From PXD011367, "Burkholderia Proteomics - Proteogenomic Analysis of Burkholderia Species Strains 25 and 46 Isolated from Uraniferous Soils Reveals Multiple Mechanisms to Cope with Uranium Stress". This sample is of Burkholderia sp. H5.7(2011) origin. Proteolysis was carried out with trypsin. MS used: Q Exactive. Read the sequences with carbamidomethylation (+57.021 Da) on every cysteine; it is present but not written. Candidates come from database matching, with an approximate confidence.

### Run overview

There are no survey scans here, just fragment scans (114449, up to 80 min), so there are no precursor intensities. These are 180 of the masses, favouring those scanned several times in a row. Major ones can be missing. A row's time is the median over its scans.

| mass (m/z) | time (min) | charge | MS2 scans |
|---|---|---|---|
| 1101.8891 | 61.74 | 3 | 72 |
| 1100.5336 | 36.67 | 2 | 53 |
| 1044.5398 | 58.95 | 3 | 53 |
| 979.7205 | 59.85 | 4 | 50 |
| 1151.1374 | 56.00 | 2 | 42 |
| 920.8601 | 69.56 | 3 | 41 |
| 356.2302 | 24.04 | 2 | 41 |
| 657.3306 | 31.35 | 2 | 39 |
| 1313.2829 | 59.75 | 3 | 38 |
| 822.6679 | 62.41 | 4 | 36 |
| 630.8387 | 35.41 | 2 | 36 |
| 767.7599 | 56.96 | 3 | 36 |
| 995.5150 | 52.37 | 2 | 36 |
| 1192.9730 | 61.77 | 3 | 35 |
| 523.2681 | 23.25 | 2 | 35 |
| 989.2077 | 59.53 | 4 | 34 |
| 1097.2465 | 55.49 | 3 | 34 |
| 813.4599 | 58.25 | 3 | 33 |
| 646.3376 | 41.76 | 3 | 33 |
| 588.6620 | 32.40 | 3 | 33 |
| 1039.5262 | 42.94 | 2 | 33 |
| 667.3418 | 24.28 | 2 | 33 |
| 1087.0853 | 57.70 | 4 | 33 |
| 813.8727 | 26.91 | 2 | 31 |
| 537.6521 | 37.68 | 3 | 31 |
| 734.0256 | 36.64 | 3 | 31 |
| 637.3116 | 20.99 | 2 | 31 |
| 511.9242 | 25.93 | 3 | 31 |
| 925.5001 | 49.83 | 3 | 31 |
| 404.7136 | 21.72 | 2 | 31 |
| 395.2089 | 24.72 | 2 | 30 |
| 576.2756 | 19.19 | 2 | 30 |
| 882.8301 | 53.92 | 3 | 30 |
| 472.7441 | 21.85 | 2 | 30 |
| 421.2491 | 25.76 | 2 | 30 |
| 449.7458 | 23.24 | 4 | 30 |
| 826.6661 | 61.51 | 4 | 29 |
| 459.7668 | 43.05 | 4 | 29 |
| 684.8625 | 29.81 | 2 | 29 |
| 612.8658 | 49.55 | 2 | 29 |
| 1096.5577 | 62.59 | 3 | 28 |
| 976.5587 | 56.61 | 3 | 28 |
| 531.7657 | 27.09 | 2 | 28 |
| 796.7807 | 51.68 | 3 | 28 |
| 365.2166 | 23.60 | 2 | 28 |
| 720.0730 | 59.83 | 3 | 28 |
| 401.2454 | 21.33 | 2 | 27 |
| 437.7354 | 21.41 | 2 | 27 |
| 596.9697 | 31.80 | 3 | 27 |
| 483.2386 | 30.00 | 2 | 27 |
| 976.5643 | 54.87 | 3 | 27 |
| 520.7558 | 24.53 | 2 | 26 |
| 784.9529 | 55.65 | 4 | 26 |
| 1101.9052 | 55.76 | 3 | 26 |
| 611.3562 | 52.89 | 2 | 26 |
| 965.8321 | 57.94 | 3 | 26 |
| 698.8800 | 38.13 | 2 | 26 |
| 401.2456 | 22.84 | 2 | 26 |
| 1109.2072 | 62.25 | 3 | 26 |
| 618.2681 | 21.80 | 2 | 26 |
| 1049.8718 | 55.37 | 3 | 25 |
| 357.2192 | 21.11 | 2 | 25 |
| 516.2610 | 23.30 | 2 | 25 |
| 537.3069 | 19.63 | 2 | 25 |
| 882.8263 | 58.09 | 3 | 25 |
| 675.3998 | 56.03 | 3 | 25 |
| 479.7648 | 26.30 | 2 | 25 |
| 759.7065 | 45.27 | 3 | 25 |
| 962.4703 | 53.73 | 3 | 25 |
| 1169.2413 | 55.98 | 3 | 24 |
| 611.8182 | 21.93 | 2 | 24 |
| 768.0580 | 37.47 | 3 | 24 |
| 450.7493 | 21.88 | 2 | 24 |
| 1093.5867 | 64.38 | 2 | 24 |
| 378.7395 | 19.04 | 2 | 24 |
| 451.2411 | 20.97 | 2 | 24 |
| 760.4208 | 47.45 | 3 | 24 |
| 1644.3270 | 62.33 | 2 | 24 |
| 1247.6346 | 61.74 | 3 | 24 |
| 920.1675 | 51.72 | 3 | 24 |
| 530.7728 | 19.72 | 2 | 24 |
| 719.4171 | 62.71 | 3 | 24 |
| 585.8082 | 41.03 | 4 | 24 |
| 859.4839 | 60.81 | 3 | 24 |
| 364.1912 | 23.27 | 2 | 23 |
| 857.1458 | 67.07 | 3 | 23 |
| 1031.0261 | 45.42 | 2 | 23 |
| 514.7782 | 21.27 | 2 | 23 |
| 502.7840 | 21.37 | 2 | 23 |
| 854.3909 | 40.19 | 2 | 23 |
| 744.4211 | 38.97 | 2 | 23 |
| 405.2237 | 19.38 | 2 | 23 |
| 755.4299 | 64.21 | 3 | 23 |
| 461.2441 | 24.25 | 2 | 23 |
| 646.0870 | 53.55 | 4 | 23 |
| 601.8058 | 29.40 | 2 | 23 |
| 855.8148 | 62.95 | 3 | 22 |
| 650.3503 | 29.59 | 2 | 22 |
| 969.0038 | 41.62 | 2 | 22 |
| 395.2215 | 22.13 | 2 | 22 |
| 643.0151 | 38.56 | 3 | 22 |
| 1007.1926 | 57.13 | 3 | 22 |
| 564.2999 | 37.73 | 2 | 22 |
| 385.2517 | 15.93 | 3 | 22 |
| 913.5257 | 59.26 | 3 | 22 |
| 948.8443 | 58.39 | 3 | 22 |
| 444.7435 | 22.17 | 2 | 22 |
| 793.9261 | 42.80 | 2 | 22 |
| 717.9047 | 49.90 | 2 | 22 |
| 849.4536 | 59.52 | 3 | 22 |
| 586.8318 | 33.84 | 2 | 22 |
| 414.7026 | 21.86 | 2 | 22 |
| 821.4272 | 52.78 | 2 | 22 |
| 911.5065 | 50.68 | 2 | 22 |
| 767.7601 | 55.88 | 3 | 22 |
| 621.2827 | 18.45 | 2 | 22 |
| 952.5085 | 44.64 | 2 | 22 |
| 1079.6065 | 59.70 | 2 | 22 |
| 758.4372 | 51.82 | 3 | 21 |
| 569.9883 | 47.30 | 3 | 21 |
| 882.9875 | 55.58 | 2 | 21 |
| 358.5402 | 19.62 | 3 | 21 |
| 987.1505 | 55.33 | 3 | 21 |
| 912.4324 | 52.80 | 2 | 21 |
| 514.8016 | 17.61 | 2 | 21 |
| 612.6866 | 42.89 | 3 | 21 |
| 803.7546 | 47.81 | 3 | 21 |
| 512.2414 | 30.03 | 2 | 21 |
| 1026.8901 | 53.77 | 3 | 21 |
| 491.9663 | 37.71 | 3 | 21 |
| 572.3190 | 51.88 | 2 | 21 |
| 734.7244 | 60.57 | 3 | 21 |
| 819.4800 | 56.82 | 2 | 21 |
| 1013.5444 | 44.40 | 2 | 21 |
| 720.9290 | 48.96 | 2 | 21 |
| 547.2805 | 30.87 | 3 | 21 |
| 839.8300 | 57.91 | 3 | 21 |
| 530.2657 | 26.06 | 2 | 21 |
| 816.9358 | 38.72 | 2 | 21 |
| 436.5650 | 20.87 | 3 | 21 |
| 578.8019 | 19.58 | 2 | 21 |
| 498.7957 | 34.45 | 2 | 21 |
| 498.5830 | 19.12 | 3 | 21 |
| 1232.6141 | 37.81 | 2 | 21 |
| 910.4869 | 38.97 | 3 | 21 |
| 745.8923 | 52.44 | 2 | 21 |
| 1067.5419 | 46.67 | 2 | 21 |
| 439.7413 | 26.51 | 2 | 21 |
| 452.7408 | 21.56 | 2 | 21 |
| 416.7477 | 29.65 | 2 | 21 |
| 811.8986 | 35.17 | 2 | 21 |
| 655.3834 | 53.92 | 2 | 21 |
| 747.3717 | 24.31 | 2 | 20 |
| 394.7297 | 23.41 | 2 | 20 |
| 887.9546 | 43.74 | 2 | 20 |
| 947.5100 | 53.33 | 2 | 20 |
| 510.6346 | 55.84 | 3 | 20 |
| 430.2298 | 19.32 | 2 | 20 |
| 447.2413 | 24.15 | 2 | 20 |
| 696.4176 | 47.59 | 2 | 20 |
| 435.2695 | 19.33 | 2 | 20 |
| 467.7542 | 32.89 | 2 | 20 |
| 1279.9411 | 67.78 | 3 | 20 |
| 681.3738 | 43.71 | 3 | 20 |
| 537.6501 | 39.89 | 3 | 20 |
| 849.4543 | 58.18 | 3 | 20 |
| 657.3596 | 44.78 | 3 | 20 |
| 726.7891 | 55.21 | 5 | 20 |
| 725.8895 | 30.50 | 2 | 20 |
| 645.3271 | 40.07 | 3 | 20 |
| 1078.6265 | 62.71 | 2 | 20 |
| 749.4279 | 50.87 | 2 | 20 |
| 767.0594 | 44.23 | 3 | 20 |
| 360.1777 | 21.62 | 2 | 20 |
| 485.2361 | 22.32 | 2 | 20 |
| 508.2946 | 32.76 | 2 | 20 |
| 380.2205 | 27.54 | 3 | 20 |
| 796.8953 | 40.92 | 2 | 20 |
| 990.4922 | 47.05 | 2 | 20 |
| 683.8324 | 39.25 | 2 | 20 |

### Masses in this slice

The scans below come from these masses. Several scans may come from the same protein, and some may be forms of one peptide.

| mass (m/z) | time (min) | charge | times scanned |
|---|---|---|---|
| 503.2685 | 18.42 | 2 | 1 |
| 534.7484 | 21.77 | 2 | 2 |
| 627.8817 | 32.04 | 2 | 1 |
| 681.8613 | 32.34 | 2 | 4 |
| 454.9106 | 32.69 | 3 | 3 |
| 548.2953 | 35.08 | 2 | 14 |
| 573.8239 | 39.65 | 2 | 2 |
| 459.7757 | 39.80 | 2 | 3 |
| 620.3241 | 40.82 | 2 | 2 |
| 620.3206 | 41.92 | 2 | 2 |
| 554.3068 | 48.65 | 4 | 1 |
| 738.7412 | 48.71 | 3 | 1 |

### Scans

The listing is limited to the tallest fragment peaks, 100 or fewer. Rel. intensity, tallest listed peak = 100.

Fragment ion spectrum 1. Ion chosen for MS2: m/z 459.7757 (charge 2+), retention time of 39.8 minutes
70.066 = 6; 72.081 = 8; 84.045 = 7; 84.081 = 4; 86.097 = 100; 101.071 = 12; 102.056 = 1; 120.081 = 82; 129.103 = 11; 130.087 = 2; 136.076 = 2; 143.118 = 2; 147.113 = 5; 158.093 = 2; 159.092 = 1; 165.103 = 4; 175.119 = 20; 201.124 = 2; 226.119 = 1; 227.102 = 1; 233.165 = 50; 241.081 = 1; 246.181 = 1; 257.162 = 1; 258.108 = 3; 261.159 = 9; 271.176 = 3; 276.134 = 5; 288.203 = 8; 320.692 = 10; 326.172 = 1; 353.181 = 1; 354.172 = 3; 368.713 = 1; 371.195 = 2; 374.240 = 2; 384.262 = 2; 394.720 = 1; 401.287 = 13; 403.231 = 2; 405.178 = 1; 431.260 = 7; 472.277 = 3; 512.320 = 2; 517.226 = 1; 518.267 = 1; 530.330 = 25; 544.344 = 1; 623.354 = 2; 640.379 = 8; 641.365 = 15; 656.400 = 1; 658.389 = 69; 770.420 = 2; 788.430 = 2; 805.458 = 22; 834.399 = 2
Peak labels: 175.119 [y1 +R]; 288.203 [y2 +L]; 401.287 [y3 +L]; 530.330 [y4 +E]; 658.389 [y5 +Q]; 805.458 [y6 +F]; 403.231 [y6^2+]; 261.159 [b2 +LF]; 158.093 [y1-17]; 271.176 [y2-17]; 384.262 [y3-17]; 512.320 [y4-18]; 640.379 [y5-18]; 641.365 [y5-17]; 320.692 [y5-18^2+]; 788.430 [y6-17]; 394.720 [y6-17^2+]; 233.165 [a2]; 258.108 [QE internal]; 276.134 [FQ internal]; 353.181 [QEL-18 internal]; 371.195 [QEL internal]; 405.178 [FQE internal]; 84.045 [immonium E-18]; 86.097 [immonium L/I]; 101.071 [immonium Q]; 102.056 [immonium E]; 120.081 [immonium F]
Suggested sequence: LFQELLR (99%)
Source protein: Type VI secretion system-associated protein (BGV66_27710, A0ABD6PWF9, Burkholderia ubonensis)

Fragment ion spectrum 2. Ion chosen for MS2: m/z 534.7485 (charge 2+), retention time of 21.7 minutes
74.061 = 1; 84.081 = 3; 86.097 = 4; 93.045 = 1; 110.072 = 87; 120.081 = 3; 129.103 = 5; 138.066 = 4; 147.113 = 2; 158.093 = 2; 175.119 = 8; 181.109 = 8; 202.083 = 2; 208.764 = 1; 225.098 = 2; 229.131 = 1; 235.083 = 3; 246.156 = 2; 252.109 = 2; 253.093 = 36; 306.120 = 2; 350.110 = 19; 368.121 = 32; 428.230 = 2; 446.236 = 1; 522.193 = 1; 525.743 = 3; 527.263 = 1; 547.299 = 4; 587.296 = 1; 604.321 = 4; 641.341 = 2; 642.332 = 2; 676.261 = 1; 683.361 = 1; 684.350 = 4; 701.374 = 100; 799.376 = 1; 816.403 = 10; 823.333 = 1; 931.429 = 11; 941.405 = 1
Peak labels: 175.119 [y1 +R]; 246.156 [y2 +A]; 547.299 [y5 +PGF]; 604.321 [y6 +G]; 701.374 [y7 +P]; 816.403 [y8 +D]; 931.429 [y9 +D]; 253.093 [b2 +HD]; 368.121 [b3 +D]; 522.193 [b5 +PG]; 823.333 [b8 +PGF]; 158.093 [y1-17]; 229.131 [y2-17]; 587.296 [y6-17]; 684.350 [y7-17]; 799.376 [y8-17]; 235.083 [b2-18]; 350.110 [b3-18]; 225.098 [a2]; 525.743 [parent-18^2+]; 527.263 [PGPGFA internal]; 110.072 [immonium H]; 120.081 [immonium F]
Suggested sequence: HDDPGPGFAR (99%)
Source protein: Type VI secretion system-associated protein (BGV66_27710, A0ABD6PWF9, Burkholderia ubonensis)

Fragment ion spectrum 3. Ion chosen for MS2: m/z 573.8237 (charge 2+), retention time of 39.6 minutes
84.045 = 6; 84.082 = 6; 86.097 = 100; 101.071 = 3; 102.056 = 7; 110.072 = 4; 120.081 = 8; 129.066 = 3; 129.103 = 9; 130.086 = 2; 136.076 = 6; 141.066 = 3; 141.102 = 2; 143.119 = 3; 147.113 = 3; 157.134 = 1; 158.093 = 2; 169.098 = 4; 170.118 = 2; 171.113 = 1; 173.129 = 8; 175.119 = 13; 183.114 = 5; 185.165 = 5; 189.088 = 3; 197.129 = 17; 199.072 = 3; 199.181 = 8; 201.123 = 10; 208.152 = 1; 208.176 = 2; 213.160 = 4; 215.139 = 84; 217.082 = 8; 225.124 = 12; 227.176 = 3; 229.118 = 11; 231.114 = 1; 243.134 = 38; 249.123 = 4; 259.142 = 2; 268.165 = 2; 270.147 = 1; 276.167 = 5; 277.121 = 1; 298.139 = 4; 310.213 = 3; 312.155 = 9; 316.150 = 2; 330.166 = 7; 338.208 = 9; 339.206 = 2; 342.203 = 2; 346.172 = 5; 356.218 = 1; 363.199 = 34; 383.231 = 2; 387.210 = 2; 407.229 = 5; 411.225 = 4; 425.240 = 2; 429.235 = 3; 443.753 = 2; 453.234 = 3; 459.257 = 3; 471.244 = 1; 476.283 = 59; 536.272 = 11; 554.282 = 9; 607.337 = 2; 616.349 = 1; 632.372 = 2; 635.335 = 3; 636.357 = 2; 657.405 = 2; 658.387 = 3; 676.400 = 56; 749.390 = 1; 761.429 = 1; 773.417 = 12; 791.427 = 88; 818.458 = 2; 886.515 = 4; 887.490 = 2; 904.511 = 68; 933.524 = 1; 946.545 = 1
Peak labels: 175.119 [y1 +R]; 276.167 [y2 +T]; 363.199 [y3 +S]; 476.283 [y4 +I]; 676.400 [y6 +TV]; 791.427 [y7 +D]; 904.511 [y8 +L]; 243.134 [b2 +EL]; 356.218 [b3 +L]; 471.244 [b4 +D]; 158.093 [y1-17]; 259.142 [y2-17]; 346.172 [y3-17]; 459.257 [y4-17]; 658.387 [y6-18]; 773.417 [y7-18]; 387.210 [y7-18^2+]; 887.490 [y8-17]; 443.753 [y8-18^2+]; 225.124 [b2-18]; 338.208 [b3-18]; 453.234 [b4-18]; 554.282 [b5-18]; 102.056 [a1]; 215.139 [a2]; 173.129 [TV-28 internal]; 183.114 [TV-18 internal]; 185.165 [VI-28 internal]; 189.088 [ST internal]; 199.072 [DT-18 internal]; 199.181 [LL-28 internal]; 201.123 [TV internal]; 213.160 [VI internal]; 217.082 [DT internal]; 227.176 [LL internal]; 229.118 [LD internal]; 298.139 [DTV-18 internal]; 312.155 [LDT-18 internal]; 316.150 [DTV internal]; 330.166 [LDT internal]; 342.203 [LLD internal]; 429.235 [LDTV internal]; 84.045 [immonium E-18]; 86.097 [immonium L/I]
Suggested sequence: ELLDTVISTR (99%)
Source protein: Type VI secretion system-associated protein (BGV66_27710, A0ABD6PWF9, Burkholderia ubonensis)

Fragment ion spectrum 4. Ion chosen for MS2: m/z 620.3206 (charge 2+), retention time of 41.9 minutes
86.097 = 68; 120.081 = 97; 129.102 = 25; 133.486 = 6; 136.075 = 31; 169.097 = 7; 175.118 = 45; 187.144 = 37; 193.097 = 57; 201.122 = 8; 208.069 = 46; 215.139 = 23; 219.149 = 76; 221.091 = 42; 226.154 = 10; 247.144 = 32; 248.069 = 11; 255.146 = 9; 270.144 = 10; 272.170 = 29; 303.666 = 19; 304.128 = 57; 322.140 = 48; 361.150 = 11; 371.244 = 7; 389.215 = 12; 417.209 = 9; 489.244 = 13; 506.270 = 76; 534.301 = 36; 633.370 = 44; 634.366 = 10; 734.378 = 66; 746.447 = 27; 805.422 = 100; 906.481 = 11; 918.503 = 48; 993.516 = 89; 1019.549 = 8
Peak labels: 175.118 [y1 +R]; 805.422 [y7]; 918.503 [y8 +L]; 1019.549 [y9 +T]; 221.091 [b2 +GY]; 322.140 [b3 +T]; 506.270 [b5 +LA]; 734.378 [b7 +DL]; 489.244 [y4-17]; 304.128 [b3-18]; 417.209 [b4-18]; 193.097 [a2]; 169.097 [PA internal]; 187.144 [TL-28 internal]; 215.139 [TL internal]; 86.097 [immonium L/I]; 136.075 [immonium Y]
Suggested sequence: GYTLADLPAYR (99%)
Source protein: Type VI secretion system-associated protein (BGV66_27710, A0ABD6PWF9, Burkholderia ubonensis)

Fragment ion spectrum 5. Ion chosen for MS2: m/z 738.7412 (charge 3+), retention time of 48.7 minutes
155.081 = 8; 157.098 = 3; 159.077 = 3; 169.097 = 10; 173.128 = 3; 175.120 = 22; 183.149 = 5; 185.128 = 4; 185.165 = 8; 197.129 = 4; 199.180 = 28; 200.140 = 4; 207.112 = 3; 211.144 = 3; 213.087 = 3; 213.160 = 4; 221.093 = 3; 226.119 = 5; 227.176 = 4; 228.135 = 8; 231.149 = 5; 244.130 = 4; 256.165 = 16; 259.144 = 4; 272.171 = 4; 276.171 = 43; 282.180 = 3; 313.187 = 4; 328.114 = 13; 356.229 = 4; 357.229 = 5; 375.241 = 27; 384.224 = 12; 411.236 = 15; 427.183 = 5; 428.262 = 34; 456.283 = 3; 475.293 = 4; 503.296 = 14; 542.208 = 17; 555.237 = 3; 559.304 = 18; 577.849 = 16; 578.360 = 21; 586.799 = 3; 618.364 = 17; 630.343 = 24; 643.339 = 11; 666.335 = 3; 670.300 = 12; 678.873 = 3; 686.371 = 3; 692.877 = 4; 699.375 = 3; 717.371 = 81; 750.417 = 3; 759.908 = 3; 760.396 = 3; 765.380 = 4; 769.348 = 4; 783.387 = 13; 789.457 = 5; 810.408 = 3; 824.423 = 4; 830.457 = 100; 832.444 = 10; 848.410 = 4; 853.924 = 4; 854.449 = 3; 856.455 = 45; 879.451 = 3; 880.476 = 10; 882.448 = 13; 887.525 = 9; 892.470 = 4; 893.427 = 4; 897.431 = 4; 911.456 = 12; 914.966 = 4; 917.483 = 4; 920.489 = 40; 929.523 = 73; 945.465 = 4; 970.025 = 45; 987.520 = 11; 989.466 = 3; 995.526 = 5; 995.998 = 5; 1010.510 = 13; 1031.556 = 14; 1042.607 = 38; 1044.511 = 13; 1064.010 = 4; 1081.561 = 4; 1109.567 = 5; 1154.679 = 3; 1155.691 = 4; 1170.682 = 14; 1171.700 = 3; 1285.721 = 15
Peak labels: 175.120 [y1 +R]; 428.262 [y4 +PGV]; 559.304 [y5 +M]; 630.343 [y6 +A]; 717.371 [y7 +S]; 830.457 [y8 +L]; 929.523 [y9 +V]; 1042.607 [y10 +L]; 1170.682 [y11 +K]; 1285.721 [y12 +D]; 750.417 [y14^2+ +DV]; 856.455 [y16^2+ +PD]; 920.489 [y18^2+ +GA]; 970.025 [y19^2+ +V]; 276.171 [b2 +FK]; 375.241 [b3 +V]; 503.296 [b5 +GA]; 1044.511 [b10]; 586.799 [b11^2+ +K]; 643.339 [b12^2+ +L]; 692.877 [b13^2+ +V]; 411.236 [y4-17]; 259.144 [b2-17]; 357.229 [b3-18]; 911.456 [b9-18]; 155.081 [PG internal]; 157.098 [VG internal]; 159.077 [SA internal]; 169.097 [AP internal]; 185.165 [LV-28 internal]; 213.087 [PD internal]; 213.160 [LV internal]; 226.119 [GAP internal]; 228.135 [VGA internal]; 244.130 [DK internal]; 328.114 [PDD internal]; 356.229 [KVGA internal]; 427.183 [PDDV internal]; 456.283 [VDKL internal]; 542.208 [PDDVD internal]; 670.300 [PDDVDK internal]
Suggested sequence: FKVGAPDDVDKLVLSAMPGVR (99%)
Source protein: Type VI secretion system-associated protein (BGV66_27710, A0ABD6PWF9, Burkholderia ubonensis)

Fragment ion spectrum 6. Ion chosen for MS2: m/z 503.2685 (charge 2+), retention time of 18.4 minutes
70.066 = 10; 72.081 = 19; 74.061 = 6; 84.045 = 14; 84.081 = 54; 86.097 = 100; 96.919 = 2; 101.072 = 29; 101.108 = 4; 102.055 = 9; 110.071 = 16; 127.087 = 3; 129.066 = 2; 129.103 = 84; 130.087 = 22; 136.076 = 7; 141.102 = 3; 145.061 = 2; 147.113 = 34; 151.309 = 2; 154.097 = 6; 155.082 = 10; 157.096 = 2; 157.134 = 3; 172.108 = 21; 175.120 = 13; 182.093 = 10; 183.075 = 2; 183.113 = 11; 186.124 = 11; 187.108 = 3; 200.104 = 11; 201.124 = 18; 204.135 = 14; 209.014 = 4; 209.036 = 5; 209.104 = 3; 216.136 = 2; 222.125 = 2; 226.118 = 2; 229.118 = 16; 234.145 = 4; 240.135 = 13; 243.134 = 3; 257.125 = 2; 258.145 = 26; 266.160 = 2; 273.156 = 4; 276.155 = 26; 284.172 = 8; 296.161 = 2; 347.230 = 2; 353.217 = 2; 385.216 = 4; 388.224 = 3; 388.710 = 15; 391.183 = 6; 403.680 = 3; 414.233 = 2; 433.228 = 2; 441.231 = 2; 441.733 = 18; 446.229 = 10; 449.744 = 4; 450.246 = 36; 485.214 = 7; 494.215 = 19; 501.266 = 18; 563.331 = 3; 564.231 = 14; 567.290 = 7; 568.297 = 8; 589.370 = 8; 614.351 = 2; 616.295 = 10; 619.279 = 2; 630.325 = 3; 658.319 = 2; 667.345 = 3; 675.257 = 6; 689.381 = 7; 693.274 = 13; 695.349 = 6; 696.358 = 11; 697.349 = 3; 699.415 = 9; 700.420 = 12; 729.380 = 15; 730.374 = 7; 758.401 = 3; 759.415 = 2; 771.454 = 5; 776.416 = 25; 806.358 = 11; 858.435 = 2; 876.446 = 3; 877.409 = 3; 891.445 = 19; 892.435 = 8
Peak labels: 147.113 [y1 +K]; 276.155 [y2 +E]; 391.183 [y3 +D]; 689.381 [y6 +GKI]; 776.416 [y7 +S]; 388.710 [y7^2+]; 891.445 [y8 +D]; 446.229 [y8^2+]; 229.118 [b2 +LD]; 501.266 [b5 +SGK]; 614.351 [b6 +I]; 729.380 [b7 +D]; 129.103 [y1-18]; 130.087 [y1-17]; 258.145 [y2-18]; 758.401 [y7-18]; 201.124 [a2]; 273.156 [SGK internal]; 414.233 [GKID internal]; 84.045 [immonium E-18]; 84.081 [immonium K-17]; 86.097 [immonium L/I]; 101.108 [immonium K]; 102.055 [immonium E]
Suggested sequence: LDSGKIDEK at M+1 (99%)
Source protein: Type VI secretion system-associated protein (BGV66_27710, A0ABD6PWF9, Burkholderia ubonensis)

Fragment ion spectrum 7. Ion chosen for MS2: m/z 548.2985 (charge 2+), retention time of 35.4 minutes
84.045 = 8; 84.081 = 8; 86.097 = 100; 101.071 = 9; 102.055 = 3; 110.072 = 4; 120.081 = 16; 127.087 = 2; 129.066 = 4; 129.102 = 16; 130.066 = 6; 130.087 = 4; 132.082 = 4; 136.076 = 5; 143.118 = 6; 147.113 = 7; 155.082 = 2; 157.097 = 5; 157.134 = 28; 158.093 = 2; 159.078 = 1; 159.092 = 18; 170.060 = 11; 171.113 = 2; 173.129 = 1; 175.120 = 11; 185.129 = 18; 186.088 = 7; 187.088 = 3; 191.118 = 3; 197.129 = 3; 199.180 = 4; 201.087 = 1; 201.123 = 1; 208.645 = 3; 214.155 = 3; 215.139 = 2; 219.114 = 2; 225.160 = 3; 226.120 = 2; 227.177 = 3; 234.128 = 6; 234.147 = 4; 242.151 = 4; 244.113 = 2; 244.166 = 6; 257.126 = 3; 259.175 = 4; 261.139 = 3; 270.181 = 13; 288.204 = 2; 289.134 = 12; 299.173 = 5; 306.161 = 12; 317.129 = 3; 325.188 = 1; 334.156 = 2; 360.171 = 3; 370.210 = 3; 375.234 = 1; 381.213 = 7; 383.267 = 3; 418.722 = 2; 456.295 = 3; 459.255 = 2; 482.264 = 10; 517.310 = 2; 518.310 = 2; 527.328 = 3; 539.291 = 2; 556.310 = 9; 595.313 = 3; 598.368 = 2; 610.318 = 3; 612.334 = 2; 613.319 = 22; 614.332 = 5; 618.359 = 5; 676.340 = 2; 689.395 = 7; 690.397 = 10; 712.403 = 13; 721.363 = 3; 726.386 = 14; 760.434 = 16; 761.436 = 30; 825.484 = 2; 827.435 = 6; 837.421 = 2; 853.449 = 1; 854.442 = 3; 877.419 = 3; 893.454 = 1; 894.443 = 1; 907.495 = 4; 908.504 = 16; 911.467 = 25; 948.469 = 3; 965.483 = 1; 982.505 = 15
Peak labels: 147.113 [y1 +K]; 234.147 [y2 +S]; 381.213 [y3 +F]; 482.264 [y4 +T]; 726.386 [y6 +LM]; 854.442 [y7 +Q]; 911.467 [y8 +G]; 982.505 [y9 +A]; 185.129 [b2 +LA]; 242.151 [b3 +G]; 370.210 [b4 +Q]; 614.332 [b6 +LM]; 129.102 [y1-18]; 130.087 [y1-17]; 837.421 [y7-17]; 418.722 [y7-18^2+]; 893.454 [y8-18]; 894.443 [y8-17]; 965.483 [y9-17]; 157.134 [a2]; 214.155 [a3]; 539.291 [parent-18^2+]; 257.126 [AGQ internal]; 299.173 [GQL internal]; 84.045 [immonium Q-17]; 84.081 [immonium K-17]; 86.097 [immonium L/I]; 101.071 [immonium Q]; 120.081 [immonium F]
Suggested sequence: LAGQLMTFSK (99%)
Source protein: Type VI secretion system-associated protein (BGV66_27710, A0ABD6PWF9, Burkholderia ubonensis)
Probable second peptide in the scan: WFAATQTLR (2+), giving 175.120 [y1]; 288.204 [y2]; 334.156 [b2]; 517.310 [y4]; 618.359 [y5]; 689.395 [y6]; 760.434 [y7]

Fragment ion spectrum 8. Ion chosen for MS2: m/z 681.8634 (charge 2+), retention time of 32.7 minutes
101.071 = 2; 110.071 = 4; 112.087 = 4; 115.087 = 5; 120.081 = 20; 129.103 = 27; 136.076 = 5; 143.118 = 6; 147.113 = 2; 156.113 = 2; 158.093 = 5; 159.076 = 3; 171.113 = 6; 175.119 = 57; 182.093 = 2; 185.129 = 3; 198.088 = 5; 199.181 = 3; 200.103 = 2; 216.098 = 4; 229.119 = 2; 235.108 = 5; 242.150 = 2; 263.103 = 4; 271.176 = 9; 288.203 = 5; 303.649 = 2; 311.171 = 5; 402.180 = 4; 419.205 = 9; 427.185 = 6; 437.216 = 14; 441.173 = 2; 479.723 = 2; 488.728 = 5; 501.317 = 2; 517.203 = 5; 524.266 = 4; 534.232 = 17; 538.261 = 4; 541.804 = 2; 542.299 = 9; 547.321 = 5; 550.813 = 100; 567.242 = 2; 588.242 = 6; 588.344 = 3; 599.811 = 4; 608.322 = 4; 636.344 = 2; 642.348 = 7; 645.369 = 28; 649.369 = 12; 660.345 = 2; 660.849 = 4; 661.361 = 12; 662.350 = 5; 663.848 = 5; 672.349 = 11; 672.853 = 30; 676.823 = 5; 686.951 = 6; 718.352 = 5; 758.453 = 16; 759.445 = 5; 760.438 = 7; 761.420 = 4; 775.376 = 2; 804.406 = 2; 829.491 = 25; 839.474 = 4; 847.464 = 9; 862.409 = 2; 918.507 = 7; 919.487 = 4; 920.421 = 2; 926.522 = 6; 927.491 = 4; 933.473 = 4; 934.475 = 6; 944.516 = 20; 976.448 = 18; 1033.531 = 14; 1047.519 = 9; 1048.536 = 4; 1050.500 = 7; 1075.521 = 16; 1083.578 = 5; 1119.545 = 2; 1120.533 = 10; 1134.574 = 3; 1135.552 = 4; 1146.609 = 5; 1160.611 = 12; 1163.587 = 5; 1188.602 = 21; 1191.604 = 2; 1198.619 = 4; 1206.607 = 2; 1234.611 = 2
Peak labels: 175.119 [y1 +R]; 288.203 [y2 +L]; 501.317 [y4 +NV]; 588.344 [y5 +S]; 645.369 [y6 +G]; 758.453 [y7 +L]; 829.491 [y8 +A]; 944.516 [y9 +D]; 550.813 [y10^2+ +R]; 608.322 [y11^2+ +D]; 263.103 [b2 +FD]; 419.205 [b3 +R]; 534.232 [b4 +D]; 718.352 [b6 +AL]; 775.376 [b7 +G]; 862.409 [b8 +S]; 976.448 [b9 +N]; 488.728 [b9^2+]; 1075.521 [b10 +V]; 538.261 [b10^2+]; 1188.602 [b11 +L]; 158.093 [y1-17]; 271.176 [y2-17]; 927.491 [y9-17]; 541.804 [y10-18^2+]; 542.299 [y10-17^2+]; 1198.619 [y11-17]; 599.811 [y11-17^2+]; 402.180 [b3-17]; 517.203 [b4-17]; 588.242 [b5-17]; 479.723 [b9-18^2+]; 235.108 [a2]; 1047.519 [a10]; 1160.611 [a11]; 672.853 [parent-18^2+]; 143.118 [LG-28 internal]; 171.113 [LG internal]; 185.129 [AL internal]; 242.150 [ALG internal]; 112.087 [immonium R-17]; 120.081 [immonium F]
Suggested sequence: FDRDALGSNVLR (99%)
Source protein: Type VI secretion system-associated protein (BGV66_27710, A0ABD6PWF9, Burkholderia ubonensis)
Probable second peptide in the scan: QAIDSSVDATLSR (2+), giving 200.103 [b2]; 547.321 [y5]; 662.350 [y6]; 761.420 [y7]; 1163.587 [y11]

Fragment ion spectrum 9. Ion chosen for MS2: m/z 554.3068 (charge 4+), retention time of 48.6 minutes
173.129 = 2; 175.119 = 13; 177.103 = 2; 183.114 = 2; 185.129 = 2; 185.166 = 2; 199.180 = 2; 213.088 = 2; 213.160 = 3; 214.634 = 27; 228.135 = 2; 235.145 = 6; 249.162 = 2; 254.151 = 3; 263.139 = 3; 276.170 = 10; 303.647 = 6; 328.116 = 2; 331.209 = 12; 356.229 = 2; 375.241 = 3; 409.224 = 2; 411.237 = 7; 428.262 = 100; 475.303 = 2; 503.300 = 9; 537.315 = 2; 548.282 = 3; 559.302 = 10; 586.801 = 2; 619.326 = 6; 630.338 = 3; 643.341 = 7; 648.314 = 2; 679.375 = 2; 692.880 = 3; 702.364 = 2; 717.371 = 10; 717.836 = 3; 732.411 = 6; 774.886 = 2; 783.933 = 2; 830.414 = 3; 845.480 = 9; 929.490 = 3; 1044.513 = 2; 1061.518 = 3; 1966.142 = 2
Same neutral mass as scan 5, in a different charge state and at about the same time. Recurring here: that scan's b11^2+, b12^2+, b13^2+, y1, y4, y5, y6 and y7.
Peak labels: 175.119 [y1 +R]; 331.209 [y3 +GV]; 428.262 [y4 +P]; 214.634 [y4^2+]; 559.302 [y5 +M]; 630.338 [y6 +A]; 717.371 [y7 +S]; 276.170 [b2 +FK]; 375.241 [b3 +V]; 503.300 [b5 +GA]; 830.414 [b8 +PDD]; 1044.513 [b10 +VD]; 586.801 [b11^2+ +K]; 643.341 [b12^2+ +L]; 692.880 [b13^2+ +V]; 411.237 [y4-17]; 783.933 [b15-18^2+]; 475.303 [a5]; 185.166 [LV-28 internal]; 213.088 [PD internal]; 213.160 [LV internal]; 228.135 [VGA internal]; 254.151 [PGV internal]; 328.116 [PDD internal]; 356.229 [KVGA internal]
Suggested sequence: FKVGAPDDVDKLVLSAMPGVR (99%)
Source protein: Type VI secretion system-associated protein (BGV66_27710, A0ABD6PWF9, Burkholderia ubonensis)

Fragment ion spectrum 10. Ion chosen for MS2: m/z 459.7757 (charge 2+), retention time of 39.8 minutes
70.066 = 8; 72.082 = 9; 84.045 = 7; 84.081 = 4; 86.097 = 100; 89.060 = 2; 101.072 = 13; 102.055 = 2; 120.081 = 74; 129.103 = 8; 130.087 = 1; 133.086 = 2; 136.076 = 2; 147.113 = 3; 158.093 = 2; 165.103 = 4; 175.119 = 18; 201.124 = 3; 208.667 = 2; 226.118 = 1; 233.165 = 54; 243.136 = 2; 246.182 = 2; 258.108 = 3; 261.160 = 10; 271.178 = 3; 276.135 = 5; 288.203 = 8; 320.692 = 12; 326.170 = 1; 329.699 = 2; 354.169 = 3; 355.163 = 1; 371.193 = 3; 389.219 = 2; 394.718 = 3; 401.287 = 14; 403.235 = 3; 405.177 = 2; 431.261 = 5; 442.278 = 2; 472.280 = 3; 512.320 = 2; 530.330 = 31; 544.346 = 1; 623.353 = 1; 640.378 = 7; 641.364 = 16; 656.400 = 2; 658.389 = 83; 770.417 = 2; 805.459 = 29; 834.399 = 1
The same precursor as scan 1 and at about the same time. The peaks in common include scan 1's b2, y1, y2, y3, y4, y5, y6 and y6^2+.
Peak labels: 175.119 [y1 +R]; 288.203 [y2 +L]; 401.287 [y3 +L]; 530.330 [y4 +E]; 658.389 [y5 +Q]; 329.699 [y5^2+]; 805.459 [y6 +F]; 403.235 [y6^2+]; 261.160 [b2 +LF]; 389.219 [b3 +Q]; 158.093 [y1-17]; 271.178 [y2-17]; 512.320 [y4-18]; 640.378 [y5-18]; 641.364 [y5-17]; 320.692 [y5-18^2+]; 394.718 [y6-17^2+]; 233.165 [a2]; 243.136 [EL internal]; 258.108 [QE internal]; 276.135 [FQ internal]; 371.193 [QEL internal]; 405.177 [FQE internal]; 84.045 [immonium E-18]; 86.097 [immonium L/I]; 101.072 [immonium Q]; 102.055 [immonium E]; 120.081 [immonium F]
Suggested sequence: LFQELLR (99%)
Source protein: Type VI secretion system-associated protein (BGV66_27710, A0ABD6PWF9, Burkholderia ubonensis)

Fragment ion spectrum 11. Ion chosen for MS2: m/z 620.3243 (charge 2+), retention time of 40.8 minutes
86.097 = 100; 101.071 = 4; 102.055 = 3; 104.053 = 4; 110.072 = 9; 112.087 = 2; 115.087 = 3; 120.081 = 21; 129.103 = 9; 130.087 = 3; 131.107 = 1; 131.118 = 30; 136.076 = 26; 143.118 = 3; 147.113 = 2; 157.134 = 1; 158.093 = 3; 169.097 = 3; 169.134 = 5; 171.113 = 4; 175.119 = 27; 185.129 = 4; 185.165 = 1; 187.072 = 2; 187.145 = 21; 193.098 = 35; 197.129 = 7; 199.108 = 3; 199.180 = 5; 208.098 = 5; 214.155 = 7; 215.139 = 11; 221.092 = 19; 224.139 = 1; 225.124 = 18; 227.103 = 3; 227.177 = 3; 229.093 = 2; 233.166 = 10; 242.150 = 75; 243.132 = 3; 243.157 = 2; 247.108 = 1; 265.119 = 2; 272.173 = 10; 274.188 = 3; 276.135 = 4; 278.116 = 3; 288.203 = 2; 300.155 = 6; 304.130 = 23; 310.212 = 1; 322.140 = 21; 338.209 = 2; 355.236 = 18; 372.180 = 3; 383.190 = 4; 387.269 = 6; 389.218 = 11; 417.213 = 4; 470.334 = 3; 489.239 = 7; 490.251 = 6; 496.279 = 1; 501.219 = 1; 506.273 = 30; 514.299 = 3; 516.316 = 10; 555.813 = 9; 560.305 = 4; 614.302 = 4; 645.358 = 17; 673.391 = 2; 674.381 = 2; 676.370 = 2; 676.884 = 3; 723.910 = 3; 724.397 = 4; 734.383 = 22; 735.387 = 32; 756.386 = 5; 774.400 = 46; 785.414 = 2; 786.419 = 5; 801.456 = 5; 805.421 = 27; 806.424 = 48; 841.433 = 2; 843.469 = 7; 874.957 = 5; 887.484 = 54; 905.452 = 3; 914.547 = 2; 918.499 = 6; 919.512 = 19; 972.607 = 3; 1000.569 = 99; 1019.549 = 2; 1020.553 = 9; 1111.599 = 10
Same precursor as scan 4. Recurring here: scan 4's b2, b3, y1, y7, y8 and y9.
Peak labels: 175.119 [y1 +R]; 506.273 [y4 +PAY]; 805.421 [y7 +ADL]; 918.499 [y8 +L]; 1019.549 [y9 +T]; 221.092 [b2 +GY]; 322.140 [b3 +T]; 158.093 [y1-17]; 304.130 [b3-18]; 417.213 [b4-18]; 193.098 [a2]; 300.155 [LAD internal]; 86.097 [immonium L/I]; 112.087 [immonium R-17]; 136.076 [immonium Y]
Suggested sequence: GYTLADLPAYR (99%)
Source protein: Type VI secretion system-associated protein (BGV66_27710, A0ABD6PWF9, Burkholderia ubonensis)

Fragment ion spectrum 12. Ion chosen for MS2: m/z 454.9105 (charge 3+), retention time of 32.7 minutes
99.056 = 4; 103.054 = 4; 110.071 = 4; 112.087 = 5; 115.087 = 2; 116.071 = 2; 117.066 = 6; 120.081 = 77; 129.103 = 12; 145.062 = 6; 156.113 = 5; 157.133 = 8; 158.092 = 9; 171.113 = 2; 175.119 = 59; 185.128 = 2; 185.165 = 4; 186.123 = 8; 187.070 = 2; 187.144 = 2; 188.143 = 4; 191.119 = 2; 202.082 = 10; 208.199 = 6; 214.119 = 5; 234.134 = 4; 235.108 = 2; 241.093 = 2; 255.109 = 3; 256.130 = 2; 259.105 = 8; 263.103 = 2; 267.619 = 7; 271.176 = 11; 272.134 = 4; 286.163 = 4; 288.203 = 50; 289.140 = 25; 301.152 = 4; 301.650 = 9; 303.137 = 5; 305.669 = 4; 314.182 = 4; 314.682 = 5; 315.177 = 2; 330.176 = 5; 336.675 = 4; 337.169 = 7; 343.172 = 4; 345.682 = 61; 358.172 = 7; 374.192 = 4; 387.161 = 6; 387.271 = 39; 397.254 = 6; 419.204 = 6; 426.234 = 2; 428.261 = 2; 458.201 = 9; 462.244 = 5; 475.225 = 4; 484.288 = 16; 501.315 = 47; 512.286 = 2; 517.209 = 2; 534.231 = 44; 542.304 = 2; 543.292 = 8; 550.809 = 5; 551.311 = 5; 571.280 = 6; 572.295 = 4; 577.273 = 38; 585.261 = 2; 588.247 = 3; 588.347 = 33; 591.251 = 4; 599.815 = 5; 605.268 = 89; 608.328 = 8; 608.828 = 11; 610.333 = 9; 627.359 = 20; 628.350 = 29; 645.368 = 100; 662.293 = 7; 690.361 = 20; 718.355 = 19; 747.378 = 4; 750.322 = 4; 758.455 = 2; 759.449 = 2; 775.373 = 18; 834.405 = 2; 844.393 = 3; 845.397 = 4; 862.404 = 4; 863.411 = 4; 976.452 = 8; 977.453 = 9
The same neutral mass as scan 8, at another charge and at about the same time. Recurring here: that scan's y1, y2, y4, y5, y6, y7, y10^2+ and y11^2+.
Peak labels: 175.119 [y1 +R]; 288.203 [y2 +L]; 387.271 [y3 +V]; 501.315 [y4 +N]; 588.347 [y5 +S]; 645.368 [y6 +G]; 758.455 [y7 +L]; 550.809 [y10^2+ +RDA]; 608.328 [y11^2+ +D]; 263.103 [b2 +FD]; 419.204 [b3 +R]; 534.231 [b4 +D]; 267.619 [b4^2+]; 605.268 [b5 +A]; 303.137 [b5^2+]; 718.355 [b6 +L]; 775.373 [b7 +G]; 862.404 [b8 +S]; 976.452 [b9 +N]; 158.092 [y1-17]; 271.176 [y2-17]; 484.288 [y4-17]; 286.163 [y5-17^2+]; 627.359 [y6-18]; 314.182 [y6-18^2+]; 542.304 [y10-17^2+]; 599.815 [y11-17^2+]; 517.209 [b4-17]; 259.105 [b4-17^2+]; 588.247 [b5-17]; 844.393 [b8-18]; 235.108 [a2]; 577.273 [a5]; 690.361 [a6]; 747.378 [a7]; 117.066 [GS-28 internal]; 145.062 [GS internal]; 157.133 [AL-28 internal]; 171.113 [LG internal]; 185.128 [AL internal]; 186.123 [NV-28 internal]; 187.070 [DA internal]; 202.082 [SN internal]; 214.119 [NV internal]; 272.134 [DR internal]; 301.152 [SNV internal]; 343.172 [RDA internal]; 358.172 [GSNV internal]; 387.161 [DRD internal]; 458.201 [DRDA internal]; 112.087 [immonium R-17]; 120.081 [immonium F]; 551.311 [y10^2+ 13C]; 608.828 [y11^2+ 13C]; 863.411 [b8 13C]; 977.453 [b9 13C]
Suggested sequence: FDRDALGSNVLR (99%)
Source protein: Type VI secretion system-associated protein (BGV66_27710, A0ABD6PWF9, Burkholderia ubonensis)

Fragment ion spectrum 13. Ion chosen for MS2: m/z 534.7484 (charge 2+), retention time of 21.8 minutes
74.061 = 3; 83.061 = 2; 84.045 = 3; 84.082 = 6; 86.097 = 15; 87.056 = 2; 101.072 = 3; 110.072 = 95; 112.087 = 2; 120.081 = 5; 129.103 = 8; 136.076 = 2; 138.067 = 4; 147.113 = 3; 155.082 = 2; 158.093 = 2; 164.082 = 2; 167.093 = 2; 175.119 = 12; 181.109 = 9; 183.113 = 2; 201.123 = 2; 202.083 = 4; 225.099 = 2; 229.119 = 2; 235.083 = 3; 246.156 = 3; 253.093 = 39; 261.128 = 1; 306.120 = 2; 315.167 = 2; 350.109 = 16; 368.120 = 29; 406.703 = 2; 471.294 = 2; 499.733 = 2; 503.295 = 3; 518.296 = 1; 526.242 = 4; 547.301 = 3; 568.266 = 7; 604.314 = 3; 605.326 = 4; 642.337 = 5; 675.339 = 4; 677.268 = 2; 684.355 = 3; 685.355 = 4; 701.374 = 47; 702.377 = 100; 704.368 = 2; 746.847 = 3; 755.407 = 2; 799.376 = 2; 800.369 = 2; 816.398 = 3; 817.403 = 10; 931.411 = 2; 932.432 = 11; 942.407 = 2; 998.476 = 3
The same precursor as scan 2 and at about the same time. Recurring here: scan 2's b2, b3, y1, y2, y5, y7 and y8.
Peak labels: 175.119 [y1 +R]; 246.156 [y2 +A]; 547.301 [y5 +PGF]; 701.374 [y7 +PG]; 816.398 [y8 +D]; 253.093 [b2 +HD]; 368.120 [b3 +D]; 158.093 [y1-17]; 799.376 [y8-17]; 235.083 [b2-18]; 350.109 [b3-18]; 225.099 [a2]; 155.082 [PG internal]; 110.072 [immonium H]; 112.087 [immonium R-17]; 120.081 [immonium F]
Suggested sequence: HDDPGPGFAR (99%)
Source protein: Type VI secretion system-associated protein (BGV66_27710, A0ABD6PWF9, Burkholderia ubonensis)

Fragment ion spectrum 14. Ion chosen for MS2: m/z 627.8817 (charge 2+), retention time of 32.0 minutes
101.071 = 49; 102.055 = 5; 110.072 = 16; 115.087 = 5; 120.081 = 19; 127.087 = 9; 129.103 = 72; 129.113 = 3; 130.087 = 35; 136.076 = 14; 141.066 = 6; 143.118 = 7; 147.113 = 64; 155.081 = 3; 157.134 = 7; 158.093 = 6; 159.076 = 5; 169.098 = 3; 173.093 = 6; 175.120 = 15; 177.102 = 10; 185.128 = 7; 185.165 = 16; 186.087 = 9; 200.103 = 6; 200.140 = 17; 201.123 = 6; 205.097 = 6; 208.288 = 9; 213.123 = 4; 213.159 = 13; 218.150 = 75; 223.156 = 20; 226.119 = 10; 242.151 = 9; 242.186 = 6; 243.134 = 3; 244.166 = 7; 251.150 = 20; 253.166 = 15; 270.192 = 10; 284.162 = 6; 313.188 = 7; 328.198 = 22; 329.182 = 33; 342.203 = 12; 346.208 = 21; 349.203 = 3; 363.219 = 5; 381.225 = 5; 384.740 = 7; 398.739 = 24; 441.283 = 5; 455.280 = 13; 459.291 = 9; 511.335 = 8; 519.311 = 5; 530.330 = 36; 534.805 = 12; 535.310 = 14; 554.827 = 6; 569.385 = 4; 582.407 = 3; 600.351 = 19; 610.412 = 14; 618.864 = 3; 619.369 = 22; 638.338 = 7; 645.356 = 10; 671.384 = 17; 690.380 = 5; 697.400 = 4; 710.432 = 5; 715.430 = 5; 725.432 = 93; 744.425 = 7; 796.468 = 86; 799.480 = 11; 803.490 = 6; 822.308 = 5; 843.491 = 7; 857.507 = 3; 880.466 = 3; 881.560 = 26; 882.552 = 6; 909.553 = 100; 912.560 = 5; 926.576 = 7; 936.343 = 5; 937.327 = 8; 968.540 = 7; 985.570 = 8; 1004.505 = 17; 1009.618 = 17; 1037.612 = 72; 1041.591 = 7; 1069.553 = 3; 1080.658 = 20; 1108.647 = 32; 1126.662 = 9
Peak labels: 147.113 [y1 +K]; 218.150 [y2 +A]; 346.208 [y3 +Q]; 459.291 [y4 +L]; 530.330 [y5 +A]; 645.356 [y6 +D]; 744.425 [y7 +V]; 857.507 [y8 +L]; 985.570 [y9 +Q]; 270.192 [b2 +LR]; 511.335 [b4 +QL]; 725.432 [b6 +VD]; 363.219 [b6^2+]; 796.468 [b7 +A]; 398.739 [b7^2+]; 909.553 [b8 +L]; 455.280 [b8^2+]; 1037.612 [b9 +Q]; 519.311 [b9^2+]; 1108.647 [b10 +A]; 554.827 [b10^2+]; 129.103 [y1-18]; 130.087 [y1-17]; 200.140 [y2-18]; 201.123 [y2-17]; 328.198 [y3-18]; 329.182 [y3-17]; 441.283 [y4-18]; 968.540 [y9-17]; 253.166 [b2-17]; 381.225 [b3-17]; 881.560 [a8]; 1009.618 [a9]; 1080.658 [a10]; 619.369 [parent-17^2+]; 157.134 [AL-28 internal]; 185.128 [AL internal]; 185.165 [LV-28 internal]; 200.103 [QA internal]; 213.159 [LV internal]; 242.151 [QL internal]; 313.188 [ALQ internal]; 101.071 [immonium Q]; 129.113 [immonium R]
Suggested sequence: LRQLVDALQAK (99%)
Source protein: a variant or close relative of Type VI secretion system-associated protein (BGV66_27710, A0ABD6PWF9, Burkholderia ubonensis)

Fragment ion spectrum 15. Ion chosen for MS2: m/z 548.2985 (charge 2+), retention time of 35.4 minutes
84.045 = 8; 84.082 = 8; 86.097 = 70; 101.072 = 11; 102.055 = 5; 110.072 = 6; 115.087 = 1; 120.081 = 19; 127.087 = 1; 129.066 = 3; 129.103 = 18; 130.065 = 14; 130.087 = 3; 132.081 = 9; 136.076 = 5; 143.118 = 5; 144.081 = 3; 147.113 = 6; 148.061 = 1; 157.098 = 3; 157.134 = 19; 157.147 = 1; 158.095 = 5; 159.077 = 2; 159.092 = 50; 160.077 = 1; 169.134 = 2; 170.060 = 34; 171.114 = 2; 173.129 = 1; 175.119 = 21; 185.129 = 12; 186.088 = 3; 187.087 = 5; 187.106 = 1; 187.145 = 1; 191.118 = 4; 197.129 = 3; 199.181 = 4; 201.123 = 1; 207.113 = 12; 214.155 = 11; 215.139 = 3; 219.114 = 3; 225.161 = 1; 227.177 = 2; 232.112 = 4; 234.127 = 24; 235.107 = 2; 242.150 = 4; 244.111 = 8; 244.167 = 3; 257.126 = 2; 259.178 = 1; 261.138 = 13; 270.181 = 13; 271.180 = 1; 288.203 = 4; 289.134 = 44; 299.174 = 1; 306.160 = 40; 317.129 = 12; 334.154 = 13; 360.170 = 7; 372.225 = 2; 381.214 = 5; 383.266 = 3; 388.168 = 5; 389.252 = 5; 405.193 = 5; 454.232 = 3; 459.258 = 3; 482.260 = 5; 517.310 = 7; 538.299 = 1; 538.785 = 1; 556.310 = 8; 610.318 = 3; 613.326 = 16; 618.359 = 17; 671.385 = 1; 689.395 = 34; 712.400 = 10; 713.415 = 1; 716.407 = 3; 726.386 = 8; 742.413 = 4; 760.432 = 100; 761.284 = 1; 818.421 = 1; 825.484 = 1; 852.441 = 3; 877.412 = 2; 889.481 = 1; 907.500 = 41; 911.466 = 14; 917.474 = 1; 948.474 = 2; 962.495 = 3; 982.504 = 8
The same precursor as scan 7 and at about the same time. Recurring here: scan 7's b2, b3, y1, y3, y4, y6, y8 and y9.
Peak labels: 147.113 [y1 +K]; 381.214 [y3 +FS]; 482.260 [y4 +T]; 726.386 [y6 +LM]; 911.466 [y8 +GQ]; 982.504 [y9 +A]; 185.129 [b2 +LA]; 242.150 [b3 +G]; 129.103 [y1-18]; 130.087 [y1-17]; 157.134 [a2]; 214.155 [a3]; 84.045 [immonium Q-17]; 84.082 [immonium K-17]; 86.097 [immonium L/I]; 101.072 [immonium Q]; 120.081 [immonium F]
Suggested sequence: LAGQLMTFSK (99%)
Source protein: Type VI secretion system-associated protein (BGV66_27710, A0ABD6PWF9, Burkholderia ubonensis)
Probable second peptide in the scan: WFAATQTLR (2+), giving 175.119 [y1]; 288.203 [y2]; 334.154 [b2]; 389.252 [y3]; 405.193 [b3]; 517.310 [y4]; 618.359 [y5]; 689.395 [y6]; 760.432 [y7]; 907.500 [y8]

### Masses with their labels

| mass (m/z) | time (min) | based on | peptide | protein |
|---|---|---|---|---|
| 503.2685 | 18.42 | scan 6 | LDSGKIDEK at M+1 | Type VI secretion system-associated protein (A0ABD6PWF9) |
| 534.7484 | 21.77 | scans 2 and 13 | HDDPGPGFAR | Type VI secretion system-associated protein (A0ABD6PWF9) |
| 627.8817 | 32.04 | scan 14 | LRQLVDALQAK | a variant or close relative of Type VI secretion system-associated protein (A0ABD6PWF9) |
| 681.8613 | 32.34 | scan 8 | FDRDALGSNVLR | Type VI secretion system-associated protein (A0ABD6PWF9) |
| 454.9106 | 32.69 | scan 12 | FDRDALGSNVLR | Type VI secretion system-associated protein (A0ABD6PWF9) |
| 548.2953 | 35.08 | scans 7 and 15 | LAGQLMTFSK | Type VI secretion system-associated protein (A0ABD6PWF9) |
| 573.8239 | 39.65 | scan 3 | ELLDTVISTR | Type VI secretion system-associated protein (A0ABD6PWF9) |
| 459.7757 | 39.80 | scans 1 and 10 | LFQELLR | Type VI secretion system-associated protein (A0ABD6PWF9) |
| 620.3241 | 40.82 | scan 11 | GYTLADLPAYR | Type VI secretion system-associated protein (A0ABD6PWF9) |
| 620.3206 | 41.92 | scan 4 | GYTLADLPAYR | Type VI secretion system-associated protein (A0ABD6PWF9) |
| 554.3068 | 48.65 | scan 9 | FKVGAPDDVDKLVLSAMPGVR | Type VI secretion system-associated protein (A0ABD6PWF9) |
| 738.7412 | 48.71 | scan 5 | FKVGAPDDVDKLVLSAMPGVR | Type VI secretion system-associated protein (A0ABD6PWF9) |

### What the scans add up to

- Scans 1, 2, 3, 4, 5, 6, 7, 8, 9, 10, 11, 12, 13, 14 and 15: 9 peptides of Type VI secretion system-associated protein (BGV66_27710, A0ABD6PWF9, Burkholderia ubonensis) or of its close relatives.